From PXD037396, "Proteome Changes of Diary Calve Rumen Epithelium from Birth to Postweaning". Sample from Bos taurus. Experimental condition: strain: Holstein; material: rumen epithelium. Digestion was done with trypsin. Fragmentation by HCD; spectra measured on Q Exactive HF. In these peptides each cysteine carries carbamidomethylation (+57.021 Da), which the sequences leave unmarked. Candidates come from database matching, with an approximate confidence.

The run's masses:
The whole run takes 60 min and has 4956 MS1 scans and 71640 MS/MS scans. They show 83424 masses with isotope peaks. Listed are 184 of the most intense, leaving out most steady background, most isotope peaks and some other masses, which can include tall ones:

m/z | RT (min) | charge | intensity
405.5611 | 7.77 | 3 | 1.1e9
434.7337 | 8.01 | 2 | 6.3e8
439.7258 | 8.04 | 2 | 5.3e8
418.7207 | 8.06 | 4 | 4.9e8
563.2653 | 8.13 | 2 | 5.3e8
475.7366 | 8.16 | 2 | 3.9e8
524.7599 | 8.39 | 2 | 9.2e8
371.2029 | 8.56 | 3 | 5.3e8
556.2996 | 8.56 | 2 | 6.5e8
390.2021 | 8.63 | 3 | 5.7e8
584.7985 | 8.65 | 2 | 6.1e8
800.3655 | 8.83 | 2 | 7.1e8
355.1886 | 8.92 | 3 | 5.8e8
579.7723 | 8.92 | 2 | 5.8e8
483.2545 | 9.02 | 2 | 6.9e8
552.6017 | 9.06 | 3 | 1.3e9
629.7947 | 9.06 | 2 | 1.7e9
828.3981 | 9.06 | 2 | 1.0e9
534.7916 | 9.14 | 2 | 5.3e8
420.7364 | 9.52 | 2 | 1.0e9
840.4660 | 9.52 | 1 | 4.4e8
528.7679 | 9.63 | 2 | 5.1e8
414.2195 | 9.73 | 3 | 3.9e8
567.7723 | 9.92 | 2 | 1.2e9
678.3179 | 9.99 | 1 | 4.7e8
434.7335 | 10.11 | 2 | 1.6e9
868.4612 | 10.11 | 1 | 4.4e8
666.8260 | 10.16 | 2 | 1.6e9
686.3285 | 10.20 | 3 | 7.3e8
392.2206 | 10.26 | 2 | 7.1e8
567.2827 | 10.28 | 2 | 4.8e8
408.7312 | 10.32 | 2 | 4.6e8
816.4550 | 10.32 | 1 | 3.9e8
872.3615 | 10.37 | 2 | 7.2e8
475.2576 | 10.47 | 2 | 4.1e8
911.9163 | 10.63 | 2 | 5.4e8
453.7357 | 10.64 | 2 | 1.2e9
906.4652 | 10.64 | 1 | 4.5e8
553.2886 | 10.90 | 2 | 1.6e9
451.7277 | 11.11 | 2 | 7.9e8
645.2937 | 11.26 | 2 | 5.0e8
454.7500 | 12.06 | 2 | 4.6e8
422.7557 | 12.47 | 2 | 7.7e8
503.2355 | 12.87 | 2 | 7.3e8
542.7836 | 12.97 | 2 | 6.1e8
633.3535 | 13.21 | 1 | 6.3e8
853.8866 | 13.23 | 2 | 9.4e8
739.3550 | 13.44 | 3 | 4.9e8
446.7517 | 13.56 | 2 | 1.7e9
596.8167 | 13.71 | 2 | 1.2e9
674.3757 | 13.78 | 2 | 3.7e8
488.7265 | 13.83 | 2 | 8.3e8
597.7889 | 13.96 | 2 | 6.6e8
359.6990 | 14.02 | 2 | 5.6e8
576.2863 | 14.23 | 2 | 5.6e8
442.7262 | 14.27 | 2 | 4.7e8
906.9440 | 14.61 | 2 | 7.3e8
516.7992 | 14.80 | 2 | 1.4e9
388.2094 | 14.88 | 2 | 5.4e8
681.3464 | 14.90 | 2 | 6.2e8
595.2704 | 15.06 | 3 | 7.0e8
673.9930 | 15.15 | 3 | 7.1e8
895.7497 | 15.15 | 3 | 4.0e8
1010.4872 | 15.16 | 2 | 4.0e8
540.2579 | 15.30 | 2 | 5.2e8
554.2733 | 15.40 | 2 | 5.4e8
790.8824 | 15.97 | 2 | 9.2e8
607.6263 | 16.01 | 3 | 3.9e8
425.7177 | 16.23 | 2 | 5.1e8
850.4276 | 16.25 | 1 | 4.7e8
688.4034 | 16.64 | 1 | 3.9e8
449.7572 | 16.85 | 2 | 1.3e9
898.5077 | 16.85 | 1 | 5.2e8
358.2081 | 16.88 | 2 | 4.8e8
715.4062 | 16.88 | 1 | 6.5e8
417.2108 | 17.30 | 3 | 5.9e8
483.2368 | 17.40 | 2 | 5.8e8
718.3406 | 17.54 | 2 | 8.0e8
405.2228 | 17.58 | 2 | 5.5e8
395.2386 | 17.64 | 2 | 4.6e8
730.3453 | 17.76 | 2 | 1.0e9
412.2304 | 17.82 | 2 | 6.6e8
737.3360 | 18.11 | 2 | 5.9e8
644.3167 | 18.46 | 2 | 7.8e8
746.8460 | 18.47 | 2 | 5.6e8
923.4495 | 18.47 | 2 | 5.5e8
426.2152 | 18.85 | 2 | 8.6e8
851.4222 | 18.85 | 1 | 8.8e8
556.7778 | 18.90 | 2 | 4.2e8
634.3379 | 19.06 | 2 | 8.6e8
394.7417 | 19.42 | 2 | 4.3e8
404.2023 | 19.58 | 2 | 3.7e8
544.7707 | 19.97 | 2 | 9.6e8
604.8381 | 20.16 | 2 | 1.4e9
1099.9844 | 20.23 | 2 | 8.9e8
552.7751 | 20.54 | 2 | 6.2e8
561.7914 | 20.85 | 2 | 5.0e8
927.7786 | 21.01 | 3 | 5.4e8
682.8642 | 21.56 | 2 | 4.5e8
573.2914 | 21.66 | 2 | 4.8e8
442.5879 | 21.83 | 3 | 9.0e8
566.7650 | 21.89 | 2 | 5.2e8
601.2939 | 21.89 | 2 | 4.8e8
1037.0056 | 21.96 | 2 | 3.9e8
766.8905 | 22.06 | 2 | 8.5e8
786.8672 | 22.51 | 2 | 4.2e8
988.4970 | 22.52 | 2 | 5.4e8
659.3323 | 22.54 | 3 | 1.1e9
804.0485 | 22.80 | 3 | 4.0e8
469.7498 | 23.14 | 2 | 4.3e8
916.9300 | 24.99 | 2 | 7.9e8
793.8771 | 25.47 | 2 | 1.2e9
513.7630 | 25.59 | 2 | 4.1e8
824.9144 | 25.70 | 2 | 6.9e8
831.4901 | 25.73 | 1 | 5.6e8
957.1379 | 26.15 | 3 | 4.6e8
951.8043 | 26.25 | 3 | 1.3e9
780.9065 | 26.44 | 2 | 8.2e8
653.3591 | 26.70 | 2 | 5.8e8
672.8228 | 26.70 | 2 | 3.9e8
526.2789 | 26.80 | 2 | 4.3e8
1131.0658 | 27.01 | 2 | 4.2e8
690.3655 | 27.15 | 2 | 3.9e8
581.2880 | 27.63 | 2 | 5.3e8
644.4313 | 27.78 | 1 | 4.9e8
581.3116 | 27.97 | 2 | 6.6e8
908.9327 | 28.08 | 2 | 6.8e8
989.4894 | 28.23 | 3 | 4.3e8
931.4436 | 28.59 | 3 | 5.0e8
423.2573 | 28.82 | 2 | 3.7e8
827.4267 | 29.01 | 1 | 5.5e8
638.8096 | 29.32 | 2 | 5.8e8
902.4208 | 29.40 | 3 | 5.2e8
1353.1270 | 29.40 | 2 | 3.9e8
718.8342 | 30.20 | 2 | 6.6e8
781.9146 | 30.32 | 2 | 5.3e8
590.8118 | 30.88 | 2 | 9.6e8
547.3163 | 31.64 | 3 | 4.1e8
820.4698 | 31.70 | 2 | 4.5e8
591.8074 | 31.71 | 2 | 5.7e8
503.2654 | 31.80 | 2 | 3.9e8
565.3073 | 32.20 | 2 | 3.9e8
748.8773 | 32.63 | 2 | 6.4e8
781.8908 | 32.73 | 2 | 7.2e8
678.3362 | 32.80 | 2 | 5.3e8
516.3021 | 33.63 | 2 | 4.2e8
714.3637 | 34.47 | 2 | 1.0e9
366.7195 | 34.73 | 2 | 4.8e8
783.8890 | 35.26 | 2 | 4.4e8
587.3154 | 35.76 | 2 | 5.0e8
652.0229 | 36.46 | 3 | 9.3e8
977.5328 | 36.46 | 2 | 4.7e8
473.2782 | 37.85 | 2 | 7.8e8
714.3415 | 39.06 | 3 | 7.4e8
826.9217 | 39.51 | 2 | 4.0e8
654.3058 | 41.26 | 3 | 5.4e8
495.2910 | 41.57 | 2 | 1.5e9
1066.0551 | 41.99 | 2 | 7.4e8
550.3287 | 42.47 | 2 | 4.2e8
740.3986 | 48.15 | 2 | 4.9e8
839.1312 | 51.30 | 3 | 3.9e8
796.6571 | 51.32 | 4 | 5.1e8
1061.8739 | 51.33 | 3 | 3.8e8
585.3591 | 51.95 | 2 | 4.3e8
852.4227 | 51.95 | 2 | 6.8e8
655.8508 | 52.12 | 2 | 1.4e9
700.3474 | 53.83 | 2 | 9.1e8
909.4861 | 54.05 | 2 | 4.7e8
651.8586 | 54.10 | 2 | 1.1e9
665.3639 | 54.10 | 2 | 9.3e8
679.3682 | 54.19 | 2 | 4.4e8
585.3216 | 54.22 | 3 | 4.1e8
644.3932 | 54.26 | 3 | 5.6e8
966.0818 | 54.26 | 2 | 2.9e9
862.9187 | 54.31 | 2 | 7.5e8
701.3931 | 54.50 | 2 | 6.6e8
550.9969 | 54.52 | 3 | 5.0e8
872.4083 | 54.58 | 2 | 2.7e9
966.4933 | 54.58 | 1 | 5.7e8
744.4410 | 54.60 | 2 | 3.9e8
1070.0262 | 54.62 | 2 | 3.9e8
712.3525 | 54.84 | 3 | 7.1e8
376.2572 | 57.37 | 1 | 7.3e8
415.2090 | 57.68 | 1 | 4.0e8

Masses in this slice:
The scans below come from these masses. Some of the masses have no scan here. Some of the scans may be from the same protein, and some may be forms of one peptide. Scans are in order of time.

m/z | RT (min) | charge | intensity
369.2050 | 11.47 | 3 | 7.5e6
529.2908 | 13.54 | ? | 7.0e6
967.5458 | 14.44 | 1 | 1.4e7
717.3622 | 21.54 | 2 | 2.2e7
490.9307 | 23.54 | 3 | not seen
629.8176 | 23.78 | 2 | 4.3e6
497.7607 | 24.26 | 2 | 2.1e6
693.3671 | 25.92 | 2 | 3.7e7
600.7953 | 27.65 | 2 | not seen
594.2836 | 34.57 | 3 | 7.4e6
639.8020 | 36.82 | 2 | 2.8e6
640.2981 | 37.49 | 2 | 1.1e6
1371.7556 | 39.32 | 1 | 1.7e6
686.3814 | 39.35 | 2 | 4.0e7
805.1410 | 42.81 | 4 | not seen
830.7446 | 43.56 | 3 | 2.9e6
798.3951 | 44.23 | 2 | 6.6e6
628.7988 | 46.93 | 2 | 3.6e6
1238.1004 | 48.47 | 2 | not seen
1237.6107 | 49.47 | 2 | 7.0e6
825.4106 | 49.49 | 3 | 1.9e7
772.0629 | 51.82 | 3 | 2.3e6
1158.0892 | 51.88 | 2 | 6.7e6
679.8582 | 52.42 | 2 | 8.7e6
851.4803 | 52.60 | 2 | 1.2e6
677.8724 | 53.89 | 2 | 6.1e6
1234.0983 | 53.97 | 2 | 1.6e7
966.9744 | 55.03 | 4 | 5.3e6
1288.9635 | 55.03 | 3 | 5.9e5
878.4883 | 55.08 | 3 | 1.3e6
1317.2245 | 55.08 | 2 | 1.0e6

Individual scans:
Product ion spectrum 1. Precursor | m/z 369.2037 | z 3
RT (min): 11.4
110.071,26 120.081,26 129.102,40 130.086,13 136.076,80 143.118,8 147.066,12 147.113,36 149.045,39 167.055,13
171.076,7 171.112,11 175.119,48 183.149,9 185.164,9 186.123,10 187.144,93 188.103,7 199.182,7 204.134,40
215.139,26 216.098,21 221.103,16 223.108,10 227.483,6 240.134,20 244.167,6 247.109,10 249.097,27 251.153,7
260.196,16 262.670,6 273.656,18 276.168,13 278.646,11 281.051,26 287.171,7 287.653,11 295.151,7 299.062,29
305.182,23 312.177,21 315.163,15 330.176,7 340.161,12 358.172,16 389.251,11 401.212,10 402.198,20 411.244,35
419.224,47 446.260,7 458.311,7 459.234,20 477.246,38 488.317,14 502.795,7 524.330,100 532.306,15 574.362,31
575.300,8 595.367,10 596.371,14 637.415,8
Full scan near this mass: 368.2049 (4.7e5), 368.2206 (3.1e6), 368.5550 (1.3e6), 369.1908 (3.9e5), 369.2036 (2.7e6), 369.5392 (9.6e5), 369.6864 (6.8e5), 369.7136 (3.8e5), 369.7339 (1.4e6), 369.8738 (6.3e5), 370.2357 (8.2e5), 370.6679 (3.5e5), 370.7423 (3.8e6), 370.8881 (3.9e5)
Potential peptides:
1. FKGGSPLNTGK (very high, 99%)
Source protein: Collagen type VI alpha 3 chain (COL6A3, A0AAA9TAB4)
Ions assigned: 120.081 is Imm-F; 129.102 is y1-H2O; 130.086 is y1-NH3; 147.113 is y1; 186.123 is y2-H2O; 204.134 is y2; 276.168 is b2; 278.646 is b6-H2O^2; 287.171 is y3-H2O; 287.653 is b6^2; 305.182 is y3; 330.176 is internal KGGS; 401.212 is b8^2; 402.198 is y4-NH3; 419.224 is y4; 459.234 is b5-H2O; 477.246 is b5; 532.306 is y5

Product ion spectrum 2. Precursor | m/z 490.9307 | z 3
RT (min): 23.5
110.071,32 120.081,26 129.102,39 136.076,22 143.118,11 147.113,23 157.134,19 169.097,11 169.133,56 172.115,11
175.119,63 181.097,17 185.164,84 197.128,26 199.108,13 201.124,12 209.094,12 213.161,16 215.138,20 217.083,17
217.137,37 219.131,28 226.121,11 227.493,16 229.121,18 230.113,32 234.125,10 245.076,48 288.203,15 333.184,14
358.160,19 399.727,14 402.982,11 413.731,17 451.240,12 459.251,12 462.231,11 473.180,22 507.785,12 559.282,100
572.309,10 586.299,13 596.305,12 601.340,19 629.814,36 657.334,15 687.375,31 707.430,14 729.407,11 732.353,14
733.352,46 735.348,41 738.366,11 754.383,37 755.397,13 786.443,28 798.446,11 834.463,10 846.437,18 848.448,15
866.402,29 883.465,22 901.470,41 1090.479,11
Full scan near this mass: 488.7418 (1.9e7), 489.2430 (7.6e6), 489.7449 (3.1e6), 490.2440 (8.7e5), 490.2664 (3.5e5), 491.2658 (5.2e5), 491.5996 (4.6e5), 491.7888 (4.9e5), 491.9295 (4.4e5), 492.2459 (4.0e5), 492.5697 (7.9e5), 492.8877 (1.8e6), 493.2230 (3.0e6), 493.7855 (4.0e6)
Potential peptides:
1. VIDELDVKPEGTR (very high, 99%)
Source protein: Collagen type VI alpha 3 chain (COL6A3, A0AAA9TAB4)
Ions assigned: 175.119 is y1; 185.164 is a2; 213.161 is b2; 333.184 is y3; 358.160 is internal IDE; 451.240 is y8^2; 462.231 is y4; 507.785 is y9^2; 559.282 is y5; 572.309 is y10^2; 629.814 is y11^2; 687.375 is y6; 786.443 is y7; 883.465 is y8-H2O; 901.470 is y8

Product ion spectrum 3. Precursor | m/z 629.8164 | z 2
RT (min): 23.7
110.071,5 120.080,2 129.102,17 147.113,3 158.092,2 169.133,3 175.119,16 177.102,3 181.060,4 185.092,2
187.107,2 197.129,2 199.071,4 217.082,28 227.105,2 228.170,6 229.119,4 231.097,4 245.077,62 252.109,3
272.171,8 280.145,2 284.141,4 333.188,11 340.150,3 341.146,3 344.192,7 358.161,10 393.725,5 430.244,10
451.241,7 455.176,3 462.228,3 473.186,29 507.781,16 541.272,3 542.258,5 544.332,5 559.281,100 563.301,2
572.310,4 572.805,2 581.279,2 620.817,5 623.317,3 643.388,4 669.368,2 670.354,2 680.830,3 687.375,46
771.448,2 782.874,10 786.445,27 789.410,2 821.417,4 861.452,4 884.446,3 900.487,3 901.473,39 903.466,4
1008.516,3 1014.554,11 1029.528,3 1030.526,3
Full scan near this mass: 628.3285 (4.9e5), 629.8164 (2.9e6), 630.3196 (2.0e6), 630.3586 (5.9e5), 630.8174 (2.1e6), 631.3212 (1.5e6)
Compared with scan 2, the neutral mass is about 212.15 Da lighter. Shared peaks include that scan's y3, y4, y5, y6, y7, y8, y8^2 and y9^2.
Potential peptides:
1. DELDVKPEGTR (very high, 99%)
Source protein: Collagen type VI alpha 3 chain (COL6A3, A0AAA9TAB4)
Ions assigned: 158.092 is y1-NH3; 175.119 is y1; 217.082 is a2; 228.170 is internal VK; 229.119 is internal LD; 245.077 is b2; 280.145 is y5^2; 333.188 is y3; 340.150 is b3-H2O; 344.192 is y6^2; 358.161 is b3; 393.725 is y7^2; 451.241 is y8^2; 455.176 is b4-H2O; 462.228 is y4; 473.186 is b4; 507.781 is y9^2; 541.272 is y5-H2O; 542.258 is y5-NH3; 559.281 is y5; 563.301 is y10-H2O^2; 620.817 is p-H2O^2; 669.368 is y6-H2O; 670.354 is y6-NH3; 687.375 is y6; 786.445 is y7; 884.446 is y8-NH3; 901.473 is y8; 1014.554 is y9

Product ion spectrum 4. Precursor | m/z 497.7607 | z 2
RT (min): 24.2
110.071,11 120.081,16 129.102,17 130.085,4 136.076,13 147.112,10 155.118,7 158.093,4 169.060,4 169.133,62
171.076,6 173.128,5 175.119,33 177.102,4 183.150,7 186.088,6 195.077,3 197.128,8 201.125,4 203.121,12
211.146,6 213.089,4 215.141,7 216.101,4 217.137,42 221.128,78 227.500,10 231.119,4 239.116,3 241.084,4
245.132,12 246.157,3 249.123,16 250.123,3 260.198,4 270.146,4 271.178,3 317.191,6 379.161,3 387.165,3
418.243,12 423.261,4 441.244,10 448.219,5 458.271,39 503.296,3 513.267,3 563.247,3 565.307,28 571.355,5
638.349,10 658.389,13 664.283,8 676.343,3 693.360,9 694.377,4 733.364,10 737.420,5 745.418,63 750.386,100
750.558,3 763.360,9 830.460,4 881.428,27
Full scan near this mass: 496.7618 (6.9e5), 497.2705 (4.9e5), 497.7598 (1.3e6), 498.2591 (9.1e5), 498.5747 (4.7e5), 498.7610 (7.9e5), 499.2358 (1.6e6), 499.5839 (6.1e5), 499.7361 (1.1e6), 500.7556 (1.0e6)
Potential peptides:
1. LMGQFTAAR (very high, 99%)
Source protein: Collagen type VI alpha 3 chain (COL6A3, A0AAA9TAB4)
Ions assigned: 120.081 is Imm-F; 158.093 is y1-NH3; 175.119 is y1; 217.137 is a2; 245.132 is b2; 246.157 is y2; 317.191 is y3; 418.243 is y4; 448.219 is internal QFTA; 565.307 is y5; 676.343 is y6-NH3; 693.360 is y6; 733.364 is y7-NH3; 750.386 is y7; 881.428 is y8

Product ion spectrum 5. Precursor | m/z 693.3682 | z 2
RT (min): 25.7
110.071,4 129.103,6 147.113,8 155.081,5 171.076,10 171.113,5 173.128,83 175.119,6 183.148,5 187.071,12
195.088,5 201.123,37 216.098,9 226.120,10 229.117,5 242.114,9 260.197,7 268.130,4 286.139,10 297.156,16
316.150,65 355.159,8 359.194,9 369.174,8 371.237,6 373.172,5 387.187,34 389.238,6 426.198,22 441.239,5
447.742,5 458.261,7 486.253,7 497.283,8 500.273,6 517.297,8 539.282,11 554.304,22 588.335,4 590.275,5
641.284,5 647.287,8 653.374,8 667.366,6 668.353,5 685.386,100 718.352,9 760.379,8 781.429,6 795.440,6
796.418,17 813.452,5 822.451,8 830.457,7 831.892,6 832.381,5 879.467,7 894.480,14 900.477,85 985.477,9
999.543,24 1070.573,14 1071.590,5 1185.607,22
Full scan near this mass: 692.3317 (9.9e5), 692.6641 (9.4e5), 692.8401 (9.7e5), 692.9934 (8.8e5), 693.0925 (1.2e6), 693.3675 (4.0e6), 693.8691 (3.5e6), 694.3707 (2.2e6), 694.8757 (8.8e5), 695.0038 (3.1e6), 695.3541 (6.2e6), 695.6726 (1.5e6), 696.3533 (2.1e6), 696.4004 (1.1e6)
Potential peptides:
1. SLDAVSQPAQELK (very high, 99%)
Source protein: Collagen type VI alpha 3 chain (COL6A3, A0AAA9TAB4)
Ions assigned: 129.103 is y1-H2O; 147.113 is y1; 171.113 is internal AV; 173.128 is a2; 187.071 is internal DA; 201.123 is b2; 216.098 is internal SQ; 226.120 is internal QP; 229.117 is internal LD; 260.197 is y2; 286.139 is internal DAV; 297.156 is internal QPA; 316.150 is b3; 359.194 is a4; 369.174 is b4-H2O; 373.172 is internal DAVS; 387.187 is b4; 389.238 is y3; 426.198 is internal PAQE; 458.261 is a5; 486.253 is b5; 500.273 is y9^2; 517.297 is y4; 539.282 is internal PAQEL; 588.335 is y5; 668.353 is y6-NH3; 685.386 is y6; 795.440 is y7-H2O; 796.418 is y7-NH3; 813.452 is y7; 900.477 is y8; 999.543 is y9; 1070.573 is y10; 1185.607 is y11

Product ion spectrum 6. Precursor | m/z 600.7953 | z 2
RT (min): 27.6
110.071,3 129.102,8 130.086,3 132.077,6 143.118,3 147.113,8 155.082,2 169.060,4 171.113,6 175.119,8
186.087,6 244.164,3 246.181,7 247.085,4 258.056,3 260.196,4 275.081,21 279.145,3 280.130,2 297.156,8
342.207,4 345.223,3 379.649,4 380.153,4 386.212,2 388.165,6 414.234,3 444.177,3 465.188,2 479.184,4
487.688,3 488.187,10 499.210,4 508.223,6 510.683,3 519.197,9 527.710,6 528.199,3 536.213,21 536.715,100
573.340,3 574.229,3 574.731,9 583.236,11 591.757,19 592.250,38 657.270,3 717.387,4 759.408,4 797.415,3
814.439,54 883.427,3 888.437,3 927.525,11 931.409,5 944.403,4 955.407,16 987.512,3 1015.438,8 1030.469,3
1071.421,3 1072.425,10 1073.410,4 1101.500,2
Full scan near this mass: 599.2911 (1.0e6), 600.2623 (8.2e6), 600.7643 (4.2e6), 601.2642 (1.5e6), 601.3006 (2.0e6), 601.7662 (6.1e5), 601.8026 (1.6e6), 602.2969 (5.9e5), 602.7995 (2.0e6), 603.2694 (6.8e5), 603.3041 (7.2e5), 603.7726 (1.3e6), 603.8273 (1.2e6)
Potential peptides:
1. VAVAQFSDDVK with a sodium ion in place of a proton (+21.982 Da) (unlocalised) (low, 40%)
2. anything else (low, 60%)
Source protein: Collagen type VI alpha 3 chain (COL6A3, A0AAA9TAB4), if the peptide is right
Ions assigned: 129.102 is y1-H2O; 130.086 is y1-NH3; 143.118 is a2; 147.113 is y1; 171.113 is b2; 246.181 is y2; 931.409 is y8; 955.407 is b9; 1030.469 is y9; 1101.500 is y10

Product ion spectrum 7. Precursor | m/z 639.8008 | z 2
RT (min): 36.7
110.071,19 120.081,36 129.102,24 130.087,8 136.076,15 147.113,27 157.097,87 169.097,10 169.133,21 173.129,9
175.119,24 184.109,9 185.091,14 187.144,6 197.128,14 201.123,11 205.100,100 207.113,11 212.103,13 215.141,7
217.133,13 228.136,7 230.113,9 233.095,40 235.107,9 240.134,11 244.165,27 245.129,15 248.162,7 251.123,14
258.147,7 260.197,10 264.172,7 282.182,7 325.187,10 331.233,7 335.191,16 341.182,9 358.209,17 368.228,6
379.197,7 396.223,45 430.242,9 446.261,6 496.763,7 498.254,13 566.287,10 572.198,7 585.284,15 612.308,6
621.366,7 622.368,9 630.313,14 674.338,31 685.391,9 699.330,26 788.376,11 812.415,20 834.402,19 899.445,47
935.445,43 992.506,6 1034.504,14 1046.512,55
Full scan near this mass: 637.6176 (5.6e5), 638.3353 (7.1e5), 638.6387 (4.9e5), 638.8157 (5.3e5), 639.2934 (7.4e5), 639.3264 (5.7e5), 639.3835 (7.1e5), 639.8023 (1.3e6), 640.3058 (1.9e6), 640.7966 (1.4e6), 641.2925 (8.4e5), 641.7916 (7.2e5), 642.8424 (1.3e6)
Potential peptides:
1. TMFSLNSYSTK (very high, 99%)
Source protein: Collagen type VI alpha 3 chain (COL6A3, A0AAA9TAB4)
Ions assigned: 120.081 is Imm-F; 129.102 is y1-H2O; 130.087 is y1-NH3; 136.076 is Imm-Y; 147.113 is y1; 205.100 is a2; 233.095 is b2; 248.162 is y2; 335.191 is y3; 498.254 is y4; 585.284 is y5; 699.330 is y6; 812.415 is y7; 899.445 is y8; 1046.512 is y9

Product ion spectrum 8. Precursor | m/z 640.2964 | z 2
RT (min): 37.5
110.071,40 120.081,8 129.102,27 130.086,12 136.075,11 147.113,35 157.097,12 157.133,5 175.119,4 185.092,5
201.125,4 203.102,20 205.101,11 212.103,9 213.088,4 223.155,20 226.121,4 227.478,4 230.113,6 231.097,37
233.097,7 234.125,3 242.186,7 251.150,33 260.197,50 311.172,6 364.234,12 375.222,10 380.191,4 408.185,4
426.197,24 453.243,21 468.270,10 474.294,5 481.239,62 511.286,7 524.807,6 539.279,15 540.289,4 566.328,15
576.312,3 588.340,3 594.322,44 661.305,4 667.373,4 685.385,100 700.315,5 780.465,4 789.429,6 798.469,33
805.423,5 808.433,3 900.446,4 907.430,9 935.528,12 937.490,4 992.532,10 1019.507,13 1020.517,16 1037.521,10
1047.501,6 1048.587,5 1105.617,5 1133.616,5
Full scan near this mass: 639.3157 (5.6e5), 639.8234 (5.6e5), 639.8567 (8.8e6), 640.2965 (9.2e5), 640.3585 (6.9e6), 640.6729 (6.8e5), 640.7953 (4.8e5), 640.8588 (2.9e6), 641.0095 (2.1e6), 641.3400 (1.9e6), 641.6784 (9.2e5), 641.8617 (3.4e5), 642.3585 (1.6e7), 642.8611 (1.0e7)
Against scan 7, this peptide measures about 0.99 Da heavier. Recurring here: that scan's b2 and y1. Shifted by that mass: scan 7's y6 to 700.315, y9 to 1047.501.
Potential peptides:
1. TMFSLN[Deamidated]SYSTK (low, 55%)
2. anything else (low, 45%)
Source protein: Collagen type VI alpha 3 chain (COL6A3, A0AAA9TAB4), if the peptide is right
Ions assigned: 120.081 is Imm-F; 129.102 is y1-H2O; 130.086 is y1-NH3; 136.075 is Imm-Y; 147.113 is y1; 205.101 is a2; 233.097 is b2; 700.315 is y6; 1047.501 is y9

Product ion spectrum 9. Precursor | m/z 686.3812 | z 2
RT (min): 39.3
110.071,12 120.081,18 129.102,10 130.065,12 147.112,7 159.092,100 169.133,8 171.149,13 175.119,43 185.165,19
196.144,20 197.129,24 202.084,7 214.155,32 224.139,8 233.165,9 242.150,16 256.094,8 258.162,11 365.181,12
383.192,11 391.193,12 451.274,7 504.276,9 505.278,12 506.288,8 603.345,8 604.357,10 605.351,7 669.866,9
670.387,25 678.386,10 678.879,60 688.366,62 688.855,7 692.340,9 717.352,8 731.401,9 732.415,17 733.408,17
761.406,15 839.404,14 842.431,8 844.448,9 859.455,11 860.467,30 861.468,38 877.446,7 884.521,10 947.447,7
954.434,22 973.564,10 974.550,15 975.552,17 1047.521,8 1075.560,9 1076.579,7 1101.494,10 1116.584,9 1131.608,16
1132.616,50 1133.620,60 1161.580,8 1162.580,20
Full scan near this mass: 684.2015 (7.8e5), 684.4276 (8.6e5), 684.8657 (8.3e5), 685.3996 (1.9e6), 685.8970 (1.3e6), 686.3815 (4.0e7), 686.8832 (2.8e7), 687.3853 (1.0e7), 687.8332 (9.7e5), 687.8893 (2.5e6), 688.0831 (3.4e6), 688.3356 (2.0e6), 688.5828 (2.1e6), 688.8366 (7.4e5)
Potential peptides:
1. QLGTIQQVISER (very high, 99%)
Source protein: Collagen type VI alpha 3 chain (COL6A3, A0AAA9TAB4)
Ions assigned: 175.119 is y1; 214.155 is a2; 224.139 is b2-H2O; 242.150 is b2; 383.192 is b4-NH3; 391.193 is y3; 504.276 is y4; 603.345 is y5; 731.401 is y6; 842.431 is y7-NH3; 859.455 is y7

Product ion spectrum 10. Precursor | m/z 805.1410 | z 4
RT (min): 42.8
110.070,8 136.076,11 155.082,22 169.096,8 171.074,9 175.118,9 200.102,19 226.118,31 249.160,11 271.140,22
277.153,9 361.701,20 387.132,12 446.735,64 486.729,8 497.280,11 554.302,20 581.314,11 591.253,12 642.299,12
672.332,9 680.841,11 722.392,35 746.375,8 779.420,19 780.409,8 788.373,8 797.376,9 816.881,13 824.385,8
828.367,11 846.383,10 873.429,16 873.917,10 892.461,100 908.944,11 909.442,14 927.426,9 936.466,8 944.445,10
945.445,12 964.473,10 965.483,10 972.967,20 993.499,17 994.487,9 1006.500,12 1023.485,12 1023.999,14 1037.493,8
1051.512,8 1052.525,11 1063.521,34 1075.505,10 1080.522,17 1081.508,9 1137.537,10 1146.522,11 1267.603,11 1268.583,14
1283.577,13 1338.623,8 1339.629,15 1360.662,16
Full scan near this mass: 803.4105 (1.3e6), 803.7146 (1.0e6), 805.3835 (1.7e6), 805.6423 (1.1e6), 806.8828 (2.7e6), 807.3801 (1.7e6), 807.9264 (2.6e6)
Potential peptides:
1. QM[Oxidation]QLQGGSVLNTGAALSYVHANHFTEAGGSR (high, 90%)
Source protein: Collagen type VI alpha 3 chain (COL6A3, A0AAA9TAB4)
Ions assigned: 110.070 is Imm-H; 136.076 is Imm-Y; 175.118 is y1; 387.132 is b3-NH3; 642.299 is y12^2; 816.881 is y15^2; 824.385 is y8; 828.367 is b8-H2O; 846.383 is b8; 873.429 is y16^2; 908.944 is y17^2; 909.442 is y17^2+i; 927.426 is b9-H2O; 944.445 is y18^2; 945.445 is b9; 964.473 is y19-NH3^2; 972.967 is y19^2; 1023.485 is y20^2; 1063.521 is b21-NH3^2; 1075.505 is y10; 1080.522 is y21^2; 1146.522 is y11; 1283.577 is y12
Likely co-fragmented peptide: AGAAASESLFISNHAY/2 at m/z 804.89, with 200.102 is b3; 271.140 is b4; 591.253 is y5; 1267.603 is y11; 1338.623 is y12

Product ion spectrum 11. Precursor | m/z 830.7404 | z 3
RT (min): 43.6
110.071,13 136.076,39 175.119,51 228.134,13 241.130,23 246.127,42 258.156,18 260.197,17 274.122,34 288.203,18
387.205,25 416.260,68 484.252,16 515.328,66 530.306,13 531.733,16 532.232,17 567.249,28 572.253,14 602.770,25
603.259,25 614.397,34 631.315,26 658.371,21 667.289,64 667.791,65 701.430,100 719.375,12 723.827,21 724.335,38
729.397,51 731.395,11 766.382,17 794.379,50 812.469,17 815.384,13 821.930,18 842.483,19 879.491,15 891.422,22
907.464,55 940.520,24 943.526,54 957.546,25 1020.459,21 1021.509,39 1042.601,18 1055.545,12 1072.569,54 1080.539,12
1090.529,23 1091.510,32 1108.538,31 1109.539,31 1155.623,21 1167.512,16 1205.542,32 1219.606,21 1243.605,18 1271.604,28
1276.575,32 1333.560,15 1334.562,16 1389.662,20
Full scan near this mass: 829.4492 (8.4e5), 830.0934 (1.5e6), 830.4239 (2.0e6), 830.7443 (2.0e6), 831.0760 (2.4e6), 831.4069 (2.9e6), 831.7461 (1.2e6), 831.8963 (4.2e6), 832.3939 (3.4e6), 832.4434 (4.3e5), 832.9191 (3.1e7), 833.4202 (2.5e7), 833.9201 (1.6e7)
Potential peptides:
1. TRPEFYLNSYM[Oxidation]DQQSVVGAIR (very high, 99%)
Source protein: Collagen type VI alpha 3 chain (COL6A3, A0AAA9TAB4)
Ions assigned: 136.076 is Imm-Y; 175.119 is y1; 228.134 is internal LN; 241.130 is b2-NH3; 258.156 is b2; 288.203 is y2; 416.260 is y4; 484.252 is b4; 515.328 is y5; 614.397 is y6; 631.315 is b5; 701.430 is y7; 766.382 is a6; 794.379 is b6; 907.464 is b7; 940.520 is y9-NH3; 957.546 is y9; 1021.509 is b8; 1055.545 is y10-NH3; 1072.569 is y10; 1080.539 is a9; 1090.529 is b9-H2O; 1091.510 is b9-NH3; 1108.538 is b9; 1109.539 is b9+i; 1219.606 is y11; 1243.605 is a10; 1271.604 is b10

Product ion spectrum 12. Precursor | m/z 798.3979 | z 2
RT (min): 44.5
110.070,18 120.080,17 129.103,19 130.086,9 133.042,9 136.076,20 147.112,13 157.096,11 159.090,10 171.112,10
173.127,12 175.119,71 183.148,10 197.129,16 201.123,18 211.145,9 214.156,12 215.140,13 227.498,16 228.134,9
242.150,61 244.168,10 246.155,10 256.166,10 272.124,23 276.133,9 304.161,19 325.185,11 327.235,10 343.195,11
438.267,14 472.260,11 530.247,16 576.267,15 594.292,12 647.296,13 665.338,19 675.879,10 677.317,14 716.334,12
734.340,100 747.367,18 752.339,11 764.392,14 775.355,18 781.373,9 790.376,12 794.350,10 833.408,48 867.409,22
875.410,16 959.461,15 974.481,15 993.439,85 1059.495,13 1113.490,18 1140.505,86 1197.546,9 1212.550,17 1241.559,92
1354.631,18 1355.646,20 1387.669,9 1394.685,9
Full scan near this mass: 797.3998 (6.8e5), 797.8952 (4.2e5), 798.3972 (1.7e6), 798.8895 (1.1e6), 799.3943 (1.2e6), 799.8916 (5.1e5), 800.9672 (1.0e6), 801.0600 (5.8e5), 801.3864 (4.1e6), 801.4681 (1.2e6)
Potential peptides:
1. AGILTFCVGTSQADR (very high, 99%)
Source protein: Collagen type VI alpha 3 chain (COL6A3, A0AAA9TAB4)
Ions assigned: 120.080 is Imm-F; 129.103 is internal VG-CO; 133.042 is Imm-C(cam); 157.096 is internal VG; 171.112 is internal GI; 175.119 is y1; 197.129 is internal LT-H2O; 214.156 is a3; 215.140 is internal LT; 242.150 is b3; 438.267 is b5-H2O; 576.267 is y5; 677.317 is y6; 716.334 is y7-H2O; 734.340 is y7; 833.408 is y8; 993.439 is y9; 1140.505 is y10; 1241.559 is y11; 1354.631 is y12

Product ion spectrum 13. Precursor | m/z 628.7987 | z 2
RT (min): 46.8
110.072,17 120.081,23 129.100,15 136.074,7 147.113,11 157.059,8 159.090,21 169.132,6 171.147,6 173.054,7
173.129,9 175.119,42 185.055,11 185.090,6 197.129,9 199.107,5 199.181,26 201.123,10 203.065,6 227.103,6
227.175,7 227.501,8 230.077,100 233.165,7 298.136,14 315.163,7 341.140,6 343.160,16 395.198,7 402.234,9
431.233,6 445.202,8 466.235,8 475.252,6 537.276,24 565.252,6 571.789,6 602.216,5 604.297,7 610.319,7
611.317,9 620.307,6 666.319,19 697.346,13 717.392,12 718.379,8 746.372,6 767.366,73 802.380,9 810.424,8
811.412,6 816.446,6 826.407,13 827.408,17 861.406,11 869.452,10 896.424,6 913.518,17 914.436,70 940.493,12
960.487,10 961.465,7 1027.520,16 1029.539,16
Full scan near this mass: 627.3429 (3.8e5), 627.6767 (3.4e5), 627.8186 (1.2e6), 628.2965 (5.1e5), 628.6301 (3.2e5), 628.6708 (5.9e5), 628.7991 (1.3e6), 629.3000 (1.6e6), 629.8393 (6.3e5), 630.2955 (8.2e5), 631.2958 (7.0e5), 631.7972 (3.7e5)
Potential peptides:
1. NN[Deamidated]LFTEAAGYR (low, 50%)
2. N[Deamidated]NLFTEAAGYR (low, 45%)
Source protein: Collagen type VI alpha 3 chain (COL6A3, A0AAA9TAB4)
Ions assigned under the best match: 120.081 is Imm-F; 136.074 is Imm-Y; 175.119 is y1; 230.077 is b2; 315.163 is a3; 343.160 is b3; 395.198 is y3; 466.235 is y4; 537.276 is y5; 666.319 is y6; 767.366 is y7; 896.424 is y8-H2O; 914.436 is y8; 1027.520 is y9

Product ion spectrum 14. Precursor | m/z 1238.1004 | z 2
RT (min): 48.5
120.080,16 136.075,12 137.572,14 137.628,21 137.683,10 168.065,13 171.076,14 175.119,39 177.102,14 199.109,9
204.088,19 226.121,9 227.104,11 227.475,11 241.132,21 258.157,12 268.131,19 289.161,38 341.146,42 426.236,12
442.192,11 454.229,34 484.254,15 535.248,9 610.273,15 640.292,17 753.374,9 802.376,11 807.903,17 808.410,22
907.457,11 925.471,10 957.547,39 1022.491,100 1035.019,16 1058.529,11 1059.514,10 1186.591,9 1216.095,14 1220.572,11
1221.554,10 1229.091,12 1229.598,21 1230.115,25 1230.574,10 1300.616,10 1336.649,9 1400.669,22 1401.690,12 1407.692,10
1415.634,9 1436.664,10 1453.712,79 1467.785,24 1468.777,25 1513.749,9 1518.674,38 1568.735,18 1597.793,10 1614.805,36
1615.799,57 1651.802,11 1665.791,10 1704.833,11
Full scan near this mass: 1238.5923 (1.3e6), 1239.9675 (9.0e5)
Against scan 11, this peptide measures about 15.01 Da lighter. Shared peaks include scan 11's b2, b4, b7, y1 and y9.
Potential peptides:
1. TRPEFYLN[Deamidated]SYMDQQSVVGAIR (high, 90%)
Source protein: Collagen type VI alpha 3 chain (COL6A3, A0AAA9TAB4)
Ions assigned: 120.080 is Imm-F; 136.075 is Imm-Y; 175.119 is y1; 241.132 is b2-NH3; 258.157 is b2; 484.254 is b4; 907.457 is b7; 957.547 is y9; 1022.491 is b8; 1186.591 is y11-NH3; 1229.091 is p-H2O^2; 1229.598 is p-NH3^2; 1436.664 is y13-NH3; 1453.712 is y13; 1518.674 is b12; 1568.735 is y14

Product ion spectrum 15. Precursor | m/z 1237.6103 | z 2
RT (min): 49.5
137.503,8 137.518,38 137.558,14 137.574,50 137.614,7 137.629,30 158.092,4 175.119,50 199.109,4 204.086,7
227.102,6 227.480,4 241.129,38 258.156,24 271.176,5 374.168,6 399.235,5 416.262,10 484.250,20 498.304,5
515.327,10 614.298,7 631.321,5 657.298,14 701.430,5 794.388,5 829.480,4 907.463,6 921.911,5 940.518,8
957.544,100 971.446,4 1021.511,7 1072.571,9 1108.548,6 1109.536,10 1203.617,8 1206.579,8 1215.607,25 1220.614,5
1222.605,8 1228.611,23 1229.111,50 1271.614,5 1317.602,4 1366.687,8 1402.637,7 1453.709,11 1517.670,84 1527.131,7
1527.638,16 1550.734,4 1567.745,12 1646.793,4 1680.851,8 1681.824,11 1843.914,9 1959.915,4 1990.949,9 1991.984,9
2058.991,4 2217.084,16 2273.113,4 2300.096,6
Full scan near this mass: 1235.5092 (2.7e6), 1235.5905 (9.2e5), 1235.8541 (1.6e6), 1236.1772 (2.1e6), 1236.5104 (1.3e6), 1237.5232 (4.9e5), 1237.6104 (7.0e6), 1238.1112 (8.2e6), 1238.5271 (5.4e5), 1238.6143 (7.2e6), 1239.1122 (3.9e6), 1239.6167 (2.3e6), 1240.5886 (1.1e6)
Relative to scan 14, this peptide measures about 0.98 Da lighter. Shared peaks include that scan's b2, b4, b7, y1, y9 and y13. Shifted by that mass: that scan's b8 to 1021.511, b12 to 1517.670, y14 to 1567.745.
Potential peptides:
1. TRPEFYLNSYMDQQSVVGAIR (very high, 99%)
Source protein: Collagen type VI alpha 3 chain (COL6A3, A0AAA9TAB4)
Ions assigned: 158.092 is y1-NH3; 175.119 is y1; 199.109 is internal PE-CO; 227.102 is internal PE; 241.129 is b2-NH3; 258.156 is b2; 271.176 is y2-NH3; 374.168 is internal PEF; 399.235 is y4-NH3; 416.262 is y4; 484.250 is b4; 498.304 is y5-NH3; 515.327 is y5; 614.298 is b5-NH3; 631.321 is b5; 701.430 is y7; 794.388 is b6; 829.480 is y8; 907.463 is b7; 921.911 is b15-H2O^2; 940.518 is y9-NH3; 957.544 is y9; 971.446 is b16-H2O^2; 1021.511 is b8; 1072.571 is y10; 1108.548 is b9; 1203.617 is y11; 1228.611 is p-H2O^2; 1229.111 is p-NH3^2; 1271.614 is b10; 1366.687 is y12; 1402.637 is b11; 1453.709 is y13; 1517.670 is b12; 1550.734 is y14-NH3; 1567.745 is y14; 1680.851 is y15; 1843.914 is y16; 1959.915 is b16; 1990.949 is y17; 2058.991 is b17; 2217.084 is y19; 2300.096 is b20

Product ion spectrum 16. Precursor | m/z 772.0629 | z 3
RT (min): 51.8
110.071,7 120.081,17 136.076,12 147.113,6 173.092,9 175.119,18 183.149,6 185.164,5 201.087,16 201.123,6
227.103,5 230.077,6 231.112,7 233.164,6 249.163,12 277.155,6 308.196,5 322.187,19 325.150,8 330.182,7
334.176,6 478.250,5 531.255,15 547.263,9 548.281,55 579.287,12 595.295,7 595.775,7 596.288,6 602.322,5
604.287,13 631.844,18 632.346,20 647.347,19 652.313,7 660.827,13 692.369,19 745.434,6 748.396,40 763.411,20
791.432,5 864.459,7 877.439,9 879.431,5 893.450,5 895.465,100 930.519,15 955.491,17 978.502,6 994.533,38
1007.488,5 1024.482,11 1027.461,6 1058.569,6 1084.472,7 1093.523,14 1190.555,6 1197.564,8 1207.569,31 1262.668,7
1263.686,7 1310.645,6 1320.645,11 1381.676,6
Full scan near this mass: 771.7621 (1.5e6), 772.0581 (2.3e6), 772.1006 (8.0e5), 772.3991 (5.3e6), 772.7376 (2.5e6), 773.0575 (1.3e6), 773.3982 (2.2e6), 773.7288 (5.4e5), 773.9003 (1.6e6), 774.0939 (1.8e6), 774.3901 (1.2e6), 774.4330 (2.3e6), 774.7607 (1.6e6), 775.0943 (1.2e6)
Potential peptides:
1. AELQHIATNDNLVFTVPEFR (very high, 99%)
Source protein: Collagen type VI alpha 3 chain (COL6A3, A0AAA9TAB4)
Ions assigned: 110.071 is Imm-H; 120.081 is Imm-F; 173.092 is a2; 175.119 is y1; 201.087 is b2; 201.123 is internal TV; 227.103 is internal PE; 230.077 is internal ND; 322.187 is y2; 531.255 is y4-NH3; 547.263 is b10^2; 548.281 is y4; 579.287 is b5; 595.775 is b11-NH3^2; 602.322 is y10-H2O^2; 604.287 is b11^2; 647.347 is y5; 652.313 is b12-NH3^2; 660.827 is b12^2; 692.369 is b6; 748.396 is y6; 763.411 is b7; 864.459 is b8; 895.465 is y7; 978.502 is b9; 994.533 is y8; 1093.523 is b10; 1207.569 is b11; 1320.645 is b12

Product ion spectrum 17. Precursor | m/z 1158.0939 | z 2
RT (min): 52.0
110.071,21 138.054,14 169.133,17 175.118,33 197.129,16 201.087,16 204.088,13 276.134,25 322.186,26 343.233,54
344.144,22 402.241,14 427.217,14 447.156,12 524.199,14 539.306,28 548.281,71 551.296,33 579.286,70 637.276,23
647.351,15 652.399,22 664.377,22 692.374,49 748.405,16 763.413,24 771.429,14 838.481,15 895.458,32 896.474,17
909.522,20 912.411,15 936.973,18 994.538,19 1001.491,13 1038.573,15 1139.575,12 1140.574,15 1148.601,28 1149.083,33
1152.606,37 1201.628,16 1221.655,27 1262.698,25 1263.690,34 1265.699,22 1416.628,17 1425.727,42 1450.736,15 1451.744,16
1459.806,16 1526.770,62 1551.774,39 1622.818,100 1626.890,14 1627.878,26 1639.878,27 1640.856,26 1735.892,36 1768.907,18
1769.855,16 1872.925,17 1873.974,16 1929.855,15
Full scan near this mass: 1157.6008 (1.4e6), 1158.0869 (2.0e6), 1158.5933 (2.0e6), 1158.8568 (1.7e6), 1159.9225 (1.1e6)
Potential peptides:
1. AELQHIATNDNLVFTVPEFR picked at isotope +1 (very high, 99%)
Source protein: Collagen type VI alpha 3 chain (COL6A3, A0AAA9TAB4)
Ions assigned: 110.071 is Imm-H; 169.133 is internal VP-CO; 175.118 is y1; 197.129 is internal VP; 201.087 is b2; 322.186 is y2; 427.217 is internal TVPE; 548.281 is y4; 551.296 is a5; 579.286 is b5; 647.351 is y5; 664.377 is a6; 692.374 is b6; 748.405 is y6; 763.413 is b7; 895.458 is y7; 936.973 is y16^2; 994.538 is y8; 1148.601 is p-H2O^2; 1149.083 is p-NH3^2; 1221.655 is y10; 1450.736 is y12; 1451.744 is y12+i; 1551.774 is y13; 1622.818 is y14; 1735.892 is y15; 1872.925 is y16

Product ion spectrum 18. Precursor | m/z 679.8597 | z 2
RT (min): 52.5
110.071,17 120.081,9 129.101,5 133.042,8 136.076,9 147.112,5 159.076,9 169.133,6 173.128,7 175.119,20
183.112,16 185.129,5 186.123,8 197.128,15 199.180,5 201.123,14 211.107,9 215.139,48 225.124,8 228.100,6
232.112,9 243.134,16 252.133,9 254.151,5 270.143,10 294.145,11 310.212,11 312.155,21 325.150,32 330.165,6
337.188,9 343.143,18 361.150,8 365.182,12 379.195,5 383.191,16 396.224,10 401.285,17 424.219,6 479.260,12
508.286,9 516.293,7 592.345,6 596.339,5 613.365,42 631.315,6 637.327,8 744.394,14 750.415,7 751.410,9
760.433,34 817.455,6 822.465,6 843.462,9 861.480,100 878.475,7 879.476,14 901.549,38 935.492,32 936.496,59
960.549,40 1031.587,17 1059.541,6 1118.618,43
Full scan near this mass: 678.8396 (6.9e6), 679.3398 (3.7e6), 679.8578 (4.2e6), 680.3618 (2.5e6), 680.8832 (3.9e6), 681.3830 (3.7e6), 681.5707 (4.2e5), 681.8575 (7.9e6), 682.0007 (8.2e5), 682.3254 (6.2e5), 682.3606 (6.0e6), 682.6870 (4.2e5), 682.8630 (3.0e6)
Potential peptides:
1. [Gln->pyro-Glu]-QVNVGGALEYVAR (very high, 99%)
Source protein: Collagen type VI alpha 3 chain (COL6A3, A0AAA9TAB4)
Ions assigned: 136.076 is Imm-Y; 175.119 is y1; 183.112 is a2; 211.107 is b2; 325.150 is b3; 396.224 is a4; 424.219 is b4; 508.286 is y4; 637.327 is y5; 750.415 is y6; 878.475 is y8; 935.492 is y9

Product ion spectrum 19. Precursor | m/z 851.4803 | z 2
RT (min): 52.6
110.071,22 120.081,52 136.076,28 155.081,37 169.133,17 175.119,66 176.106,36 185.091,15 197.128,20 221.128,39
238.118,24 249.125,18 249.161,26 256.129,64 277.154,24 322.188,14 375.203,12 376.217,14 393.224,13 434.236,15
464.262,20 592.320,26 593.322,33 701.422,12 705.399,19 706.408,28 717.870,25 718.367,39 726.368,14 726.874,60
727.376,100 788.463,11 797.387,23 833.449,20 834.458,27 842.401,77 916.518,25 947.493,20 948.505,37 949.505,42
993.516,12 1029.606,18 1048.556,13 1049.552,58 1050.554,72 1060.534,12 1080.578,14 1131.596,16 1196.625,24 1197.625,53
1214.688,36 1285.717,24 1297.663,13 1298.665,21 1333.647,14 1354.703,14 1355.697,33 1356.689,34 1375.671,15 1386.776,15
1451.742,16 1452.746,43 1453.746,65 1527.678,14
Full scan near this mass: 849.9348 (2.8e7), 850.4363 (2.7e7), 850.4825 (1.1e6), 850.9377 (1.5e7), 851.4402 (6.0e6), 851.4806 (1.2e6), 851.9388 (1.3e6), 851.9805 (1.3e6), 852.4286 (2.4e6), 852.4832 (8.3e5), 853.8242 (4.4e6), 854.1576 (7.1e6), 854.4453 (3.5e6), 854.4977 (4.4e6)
Potential peptides:
1. TTLTAGQIQQLLASTR (high, 90%)
Source protein: Collagen type VI alpha 3 chain (COL6A3, A0AAA9TAB4)
Ions assigned: 175.119 is y1; 185.091 is b2-H2O; 434.236 is y4; 788.463 is y7; 916.518 is y8; 1029.606 is y9; 1214.688 is y11; 1285.717 is y12; 1386.776 is y13

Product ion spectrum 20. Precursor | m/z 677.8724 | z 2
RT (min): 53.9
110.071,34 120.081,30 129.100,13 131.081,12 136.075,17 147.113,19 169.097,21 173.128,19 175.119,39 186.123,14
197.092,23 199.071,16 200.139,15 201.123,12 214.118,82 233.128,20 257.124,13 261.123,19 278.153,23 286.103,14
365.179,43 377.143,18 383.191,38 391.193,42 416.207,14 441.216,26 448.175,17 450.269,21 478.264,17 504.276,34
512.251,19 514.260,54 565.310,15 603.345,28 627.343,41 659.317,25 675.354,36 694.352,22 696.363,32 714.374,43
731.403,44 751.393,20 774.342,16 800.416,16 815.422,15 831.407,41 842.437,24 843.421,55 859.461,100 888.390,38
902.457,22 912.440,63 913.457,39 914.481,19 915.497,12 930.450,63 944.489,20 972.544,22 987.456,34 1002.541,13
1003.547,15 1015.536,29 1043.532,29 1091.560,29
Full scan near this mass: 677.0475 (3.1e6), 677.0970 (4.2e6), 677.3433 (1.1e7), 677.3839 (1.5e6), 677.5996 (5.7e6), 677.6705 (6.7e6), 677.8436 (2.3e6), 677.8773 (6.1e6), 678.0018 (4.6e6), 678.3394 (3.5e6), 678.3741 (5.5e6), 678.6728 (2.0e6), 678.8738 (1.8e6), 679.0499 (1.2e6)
Relative to scan 9, the neutral mass is about 17.02 Da lighter. The peaks in common include that scan's y1, y3, y4, y5, y6 and y7.
Potential peptides:
1. [Gln->pyro-Glu]-QLGTIQQVISER (very high, 99%)
Source protein: Collagen type VI alpha 3 chain (COL6A3, A0AAA9TAB4)
Ions assigned: 175.119 is y1; 365.179 is b4-H2O; 383.191 is b4; 391.193 is y3; 478.264 is b5-H2O; 504.276 is y4; 603.345 is y5; 714.374 is y6-NH3; 731.403 is y6; 842.437 is y7-NH3; 859.461 is y7; 972.544 is y8
Likely co-fragmented peptide: RLEDLSESIVNDFAYMK/3 at m/z 677.34, with 147.113 is y1; 278.153 is y2; 441.216 is y3; 512.251 is y4; 514.260 is b4; 627.343 is b5; 659.317 is y5; 774.342 is y6; 843.421 is b7; 888.390 is y7; 930.450 is b8; 987.456 is y8; 1043.532 is b9

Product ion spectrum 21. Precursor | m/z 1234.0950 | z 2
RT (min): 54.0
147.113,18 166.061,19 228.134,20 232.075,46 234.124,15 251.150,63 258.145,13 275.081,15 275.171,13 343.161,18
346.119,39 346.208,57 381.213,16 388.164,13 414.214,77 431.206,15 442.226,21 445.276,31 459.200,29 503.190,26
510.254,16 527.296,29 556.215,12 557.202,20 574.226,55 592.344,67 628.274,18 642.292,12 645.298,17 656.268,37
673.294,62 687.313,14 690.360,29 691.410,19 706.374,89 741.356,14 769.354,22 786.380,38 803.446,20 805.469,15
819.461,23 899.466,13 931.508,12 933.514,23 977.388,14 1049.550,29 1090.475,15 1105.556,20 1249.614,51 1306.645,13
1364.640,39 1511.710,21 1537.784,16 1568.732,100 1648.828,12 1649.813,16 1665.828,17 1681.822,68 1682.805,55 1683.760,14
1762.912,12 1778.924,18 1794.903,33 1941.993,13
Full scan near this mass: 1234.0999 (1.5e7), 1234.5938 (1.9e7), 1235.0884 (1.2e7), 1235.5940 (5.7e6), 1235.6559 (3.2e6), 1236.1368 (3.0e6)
Potential peptides:
1. ACNLDVILGFDGSGDQNVFVAQK (very high, 99%)
Source protein: Collagen type VI alpha 3 chain (COL6A3, A0AAA9TAB4)
Ions assigned: 147.113 is y1; 228.134 is internal NL; 232.075 is b2; 258.145 is y2-NH3; 275.081 is internal CN; 275.171 is y2; 343.161 is internal NLD; 346.119 is b3; 346.208 is y3; 388.164 is internal CNL; 431.206 is a4; 442.226 is internal NLDV; 445.276 is y4; 459.200 is b4; 503.190 is internal CNLD; 556.215 is b5-H2O; 557.202 is b5-NH3; 574.226 is b5; 592.344 is y5; 645.298 is a6; 656.268 is b6-NH3; 673.294 is b6; 691.410 is y6; 769.354 is b7-NH3; 786.380 is b7; 899.466 is b8; 933.514 is y8; 1105.556 is y10; 1249.614 is y12; 1364.640 is y13; 1511.710 is y14; 1568.732 is y15; 1681.822 is y16; 1794.903 is y17

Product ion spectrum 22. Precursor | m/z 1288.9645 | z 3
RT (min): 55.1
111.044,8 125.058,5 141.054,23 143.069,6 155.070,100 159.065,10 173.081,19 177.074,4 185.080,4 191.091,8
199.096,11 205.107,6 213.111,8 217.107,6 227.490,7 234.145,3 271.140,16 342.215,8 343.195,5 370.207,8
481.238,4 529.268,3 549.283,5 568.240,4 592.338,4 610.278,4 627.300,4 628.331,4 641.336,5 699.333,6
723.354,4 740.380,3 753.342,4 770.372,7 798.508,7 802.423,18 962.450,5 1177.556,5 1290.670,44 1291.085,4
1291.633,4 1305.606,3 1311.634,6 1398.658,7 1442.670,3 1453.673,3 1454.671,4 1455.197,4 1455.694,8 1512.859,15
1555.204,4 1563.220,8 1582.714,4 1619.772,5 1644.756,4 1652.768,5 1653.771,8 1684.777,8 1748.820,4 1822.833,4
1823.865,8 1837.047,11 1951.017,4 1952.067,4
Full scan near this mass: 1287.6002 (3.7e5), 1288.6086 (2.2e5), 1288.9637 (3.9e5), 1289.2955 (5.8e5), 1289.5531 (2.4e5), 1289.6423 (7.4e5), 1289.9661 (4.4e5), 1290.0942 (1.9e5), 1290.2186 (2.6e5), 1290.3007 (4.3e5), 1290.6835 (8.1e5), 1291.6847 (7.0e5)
Potential peptides:
1. VGNVQELSELSEQVLETLHDAMHETLCPGVTDVSK (high, 90%)
Source protein: Collagen type VI alpha 3 chain (COL6A3, A0AAA9TAB4)
Ions assigned: 234.145 is y2; 271.140 is b3; 370.207 is b4; 481.238 is b5-NH3; 529.268 is y10-H2O^2; 549.283 is y5; 610.278 is b6-NH3; 627.300 is b6; 723.354 is b7-NH3; 740.380 is b7; 802.423 is y8; 962.450 is y9; 1305.606 is y12; 1398.658 is y25^2; 1442.670 is y13; 1455.197 is y26^2; 1455.694 is y26^2+i; 1563.220 is y28^2; 1619.772 is y29^2; 1644.756 is y15; 1951.017 is b18-H2O

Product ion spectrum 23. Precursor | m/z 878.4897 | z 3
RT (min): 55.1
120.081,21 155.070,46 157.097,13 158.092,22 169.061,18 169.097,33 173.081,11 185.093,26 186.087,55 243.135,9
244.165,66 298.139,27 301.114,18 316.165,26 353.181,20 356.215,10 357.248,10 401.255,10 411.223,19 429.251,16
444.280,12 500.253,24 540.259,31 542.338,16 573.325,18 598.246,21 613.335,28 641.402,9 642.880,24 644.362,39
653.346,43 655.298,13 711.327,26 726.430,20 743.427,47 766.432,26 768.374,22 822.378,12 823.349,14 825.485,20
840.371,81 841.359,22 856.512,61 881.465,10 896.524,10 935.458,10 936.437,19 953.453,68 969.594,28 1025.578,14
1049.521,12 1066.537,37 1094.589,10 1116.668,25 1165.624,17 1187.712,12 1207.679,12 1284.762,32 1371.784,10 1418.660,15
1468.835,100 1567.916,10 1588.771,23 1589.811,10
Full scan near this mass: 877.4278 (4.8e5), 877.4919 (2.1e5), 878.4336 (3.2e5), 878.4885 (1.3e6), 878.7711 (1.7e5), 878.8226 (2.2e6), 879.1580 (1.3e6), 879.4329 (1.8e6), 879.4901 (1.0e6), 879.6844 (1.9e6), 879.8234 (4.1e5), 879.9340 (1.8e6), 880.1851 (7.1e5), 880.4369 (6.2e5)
Potential peptides:
1. NADPAELELIVPSPAFILVAESLPK (very high, 99%)
Source protein: Collagen type VI alpha 3 chain (COL6A3, A0AAA9TAB4)
Ions assigned: 120.081 is Imm-F; 157.097 is internal PS-CO; 158.092 is a2; 169.061 is b2-NH3; 169.097 is internal PA; 185.093 is internal PS; 186.087 is b2; 243.135 is internal EL; 244.165 is y2; 298.139 is internal PAE; 301.114 is b3; 316.165 is internal PAF; 353.181 is internal PSPA; 356.215 is internal LEL; 357.248 is y3; 411.223 is internal PAEL; 429.251 is internal PAFI; 444.280 is y4; 573.325 is y5; 598.246 is b6; 613.335 is internal PSPAFI; 641.402 is internal PAFILV; 642.880 is y12^2; 644.362 is y6; 653.346 is internal PAELEL; 711.327 is b7; 743.427 is y7; 823.349 is b8-NH3; 840.371 is b8; 856.512 is y8; 936.437 is b9-NH3; 953.453 is b9; 969.594 is y9; 1049.521 is b10-NH3; 1066.537 is b10; 1116.668 is y10; 1187.712 is y11; 1284.762 is y12; 1371.784 is y13; 1468.835 is y14; 1567.916 is y15

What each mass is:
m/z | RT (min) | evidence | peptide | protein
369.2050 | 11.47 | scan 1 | FKGGSPLNTGK | COL6A3
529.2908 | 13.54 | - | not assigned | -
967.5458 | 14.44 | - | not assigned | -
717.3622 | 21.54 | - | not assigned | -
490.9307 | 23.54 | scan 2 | VIDELDVKPEGTR | COL6A3
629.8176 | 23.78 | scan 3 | DELDVKPEGTR | COL6A3
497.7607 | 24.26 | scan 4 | LMGQFTAAR | COL6A3
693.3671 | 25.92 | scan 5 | SLDAVSQPAQELK | COL6A3
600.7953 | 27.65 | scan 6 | VAVAQFSDDVK with a sodium ion in place of a proton (+21.982 Da) (unlocalised) (only a guess) | COL6A3, if the peptide is right
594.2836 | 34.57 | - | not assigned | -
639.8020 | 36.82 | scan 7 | TMFSLNSYSTK | COL6A3
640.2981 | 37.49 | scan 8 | TMFSLN[Deamidated]SYSTK (uncertain) | COL6A3, if the peptide is right
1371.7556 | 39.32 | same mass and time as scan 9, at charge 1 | QLGTIQQVISER | COL6A3
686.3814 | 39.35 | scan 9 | QLGTIQQVISER | COL6A3
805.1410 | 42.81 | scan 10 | QM[Oxidation]QLQGGSVLNTGAALSYVHANHFTEAGGSR | COL6A3
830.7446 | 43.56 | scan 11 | TRPEFYLNSYM[Oxidation]DQQSVVGAIR | COL6A3
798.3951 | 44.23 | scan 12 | AGILTFCVGTSQADR | COL6A3
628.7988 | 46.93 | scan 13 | NN[Deamidated]LFTEAAGYR (site uncertain) | COL6A3
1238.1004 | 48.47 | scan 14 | TRPEFYLN[Deamidated]SYMDQQSVVGAIR | COL6A3
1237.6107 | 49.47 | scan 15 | TRPEFYLNSYMDQQSVVGAIR | COL6A3
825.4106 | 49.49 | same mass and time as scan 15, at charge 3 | TRPEFYLNSYMDQQSVVGAIR | COL6A3
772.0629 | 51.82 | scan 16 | AELQHIATNDNLVFTVPEFR | COL6A3
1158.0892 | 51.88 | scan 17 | AELQHIATNDNLVFTVPEFR picked at isotope +1 | COL6A3
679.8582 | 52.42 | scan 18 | [Gln->pyro-Glu]-QVNVGGALEYVAR | COL6A3
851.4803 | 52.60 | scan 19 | TTLTAGQIQQLLASTR | COL6A3
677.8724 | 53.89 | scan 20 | [Gln->pyro-Glu]-QLGTIQQVISER | COL6A3
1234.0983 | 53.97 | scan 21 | ACNLDVILGFDGSGDQNVFVAQK | COL6A3
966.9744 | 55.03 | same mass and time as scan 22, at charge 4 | VGNVQELSELSEQVLETLHDAMHETLCPGVTDVSK | COL6A3
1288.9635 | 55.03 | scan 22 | VGNVQELSELSEQVLETLHDAMHETLCPGVTDVSK | COL6A3
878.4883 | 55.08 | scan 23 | NADPAELELIVPSPAFILVAESLPK | COL6A3
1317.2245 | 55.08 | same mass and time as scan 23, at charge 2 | NADPAELELIVPSPAFILVAESLPK | COL6A3

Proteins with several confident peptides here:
- Scans 1, 2, 3, 4, 5, 7, 9, 10, 11, 12, 13, 14, 15, 16, 17, 18, 19, 20, 21, 22 and 23: 17 peptides of Collagen type VI alpha 3 chain (COL6A3, A0AAA9TAB4). These scans cover residues 121-131, 216-235, 363-373, 390-402, 537-567, 598-612, 677-685, 691-703, 806-830, 905-925, 1022-1033, 1138-1150, 1238-1253, 1337-1347 and 1628-1685 of its 3061 residues. Scans 6 and 8 may belong here too.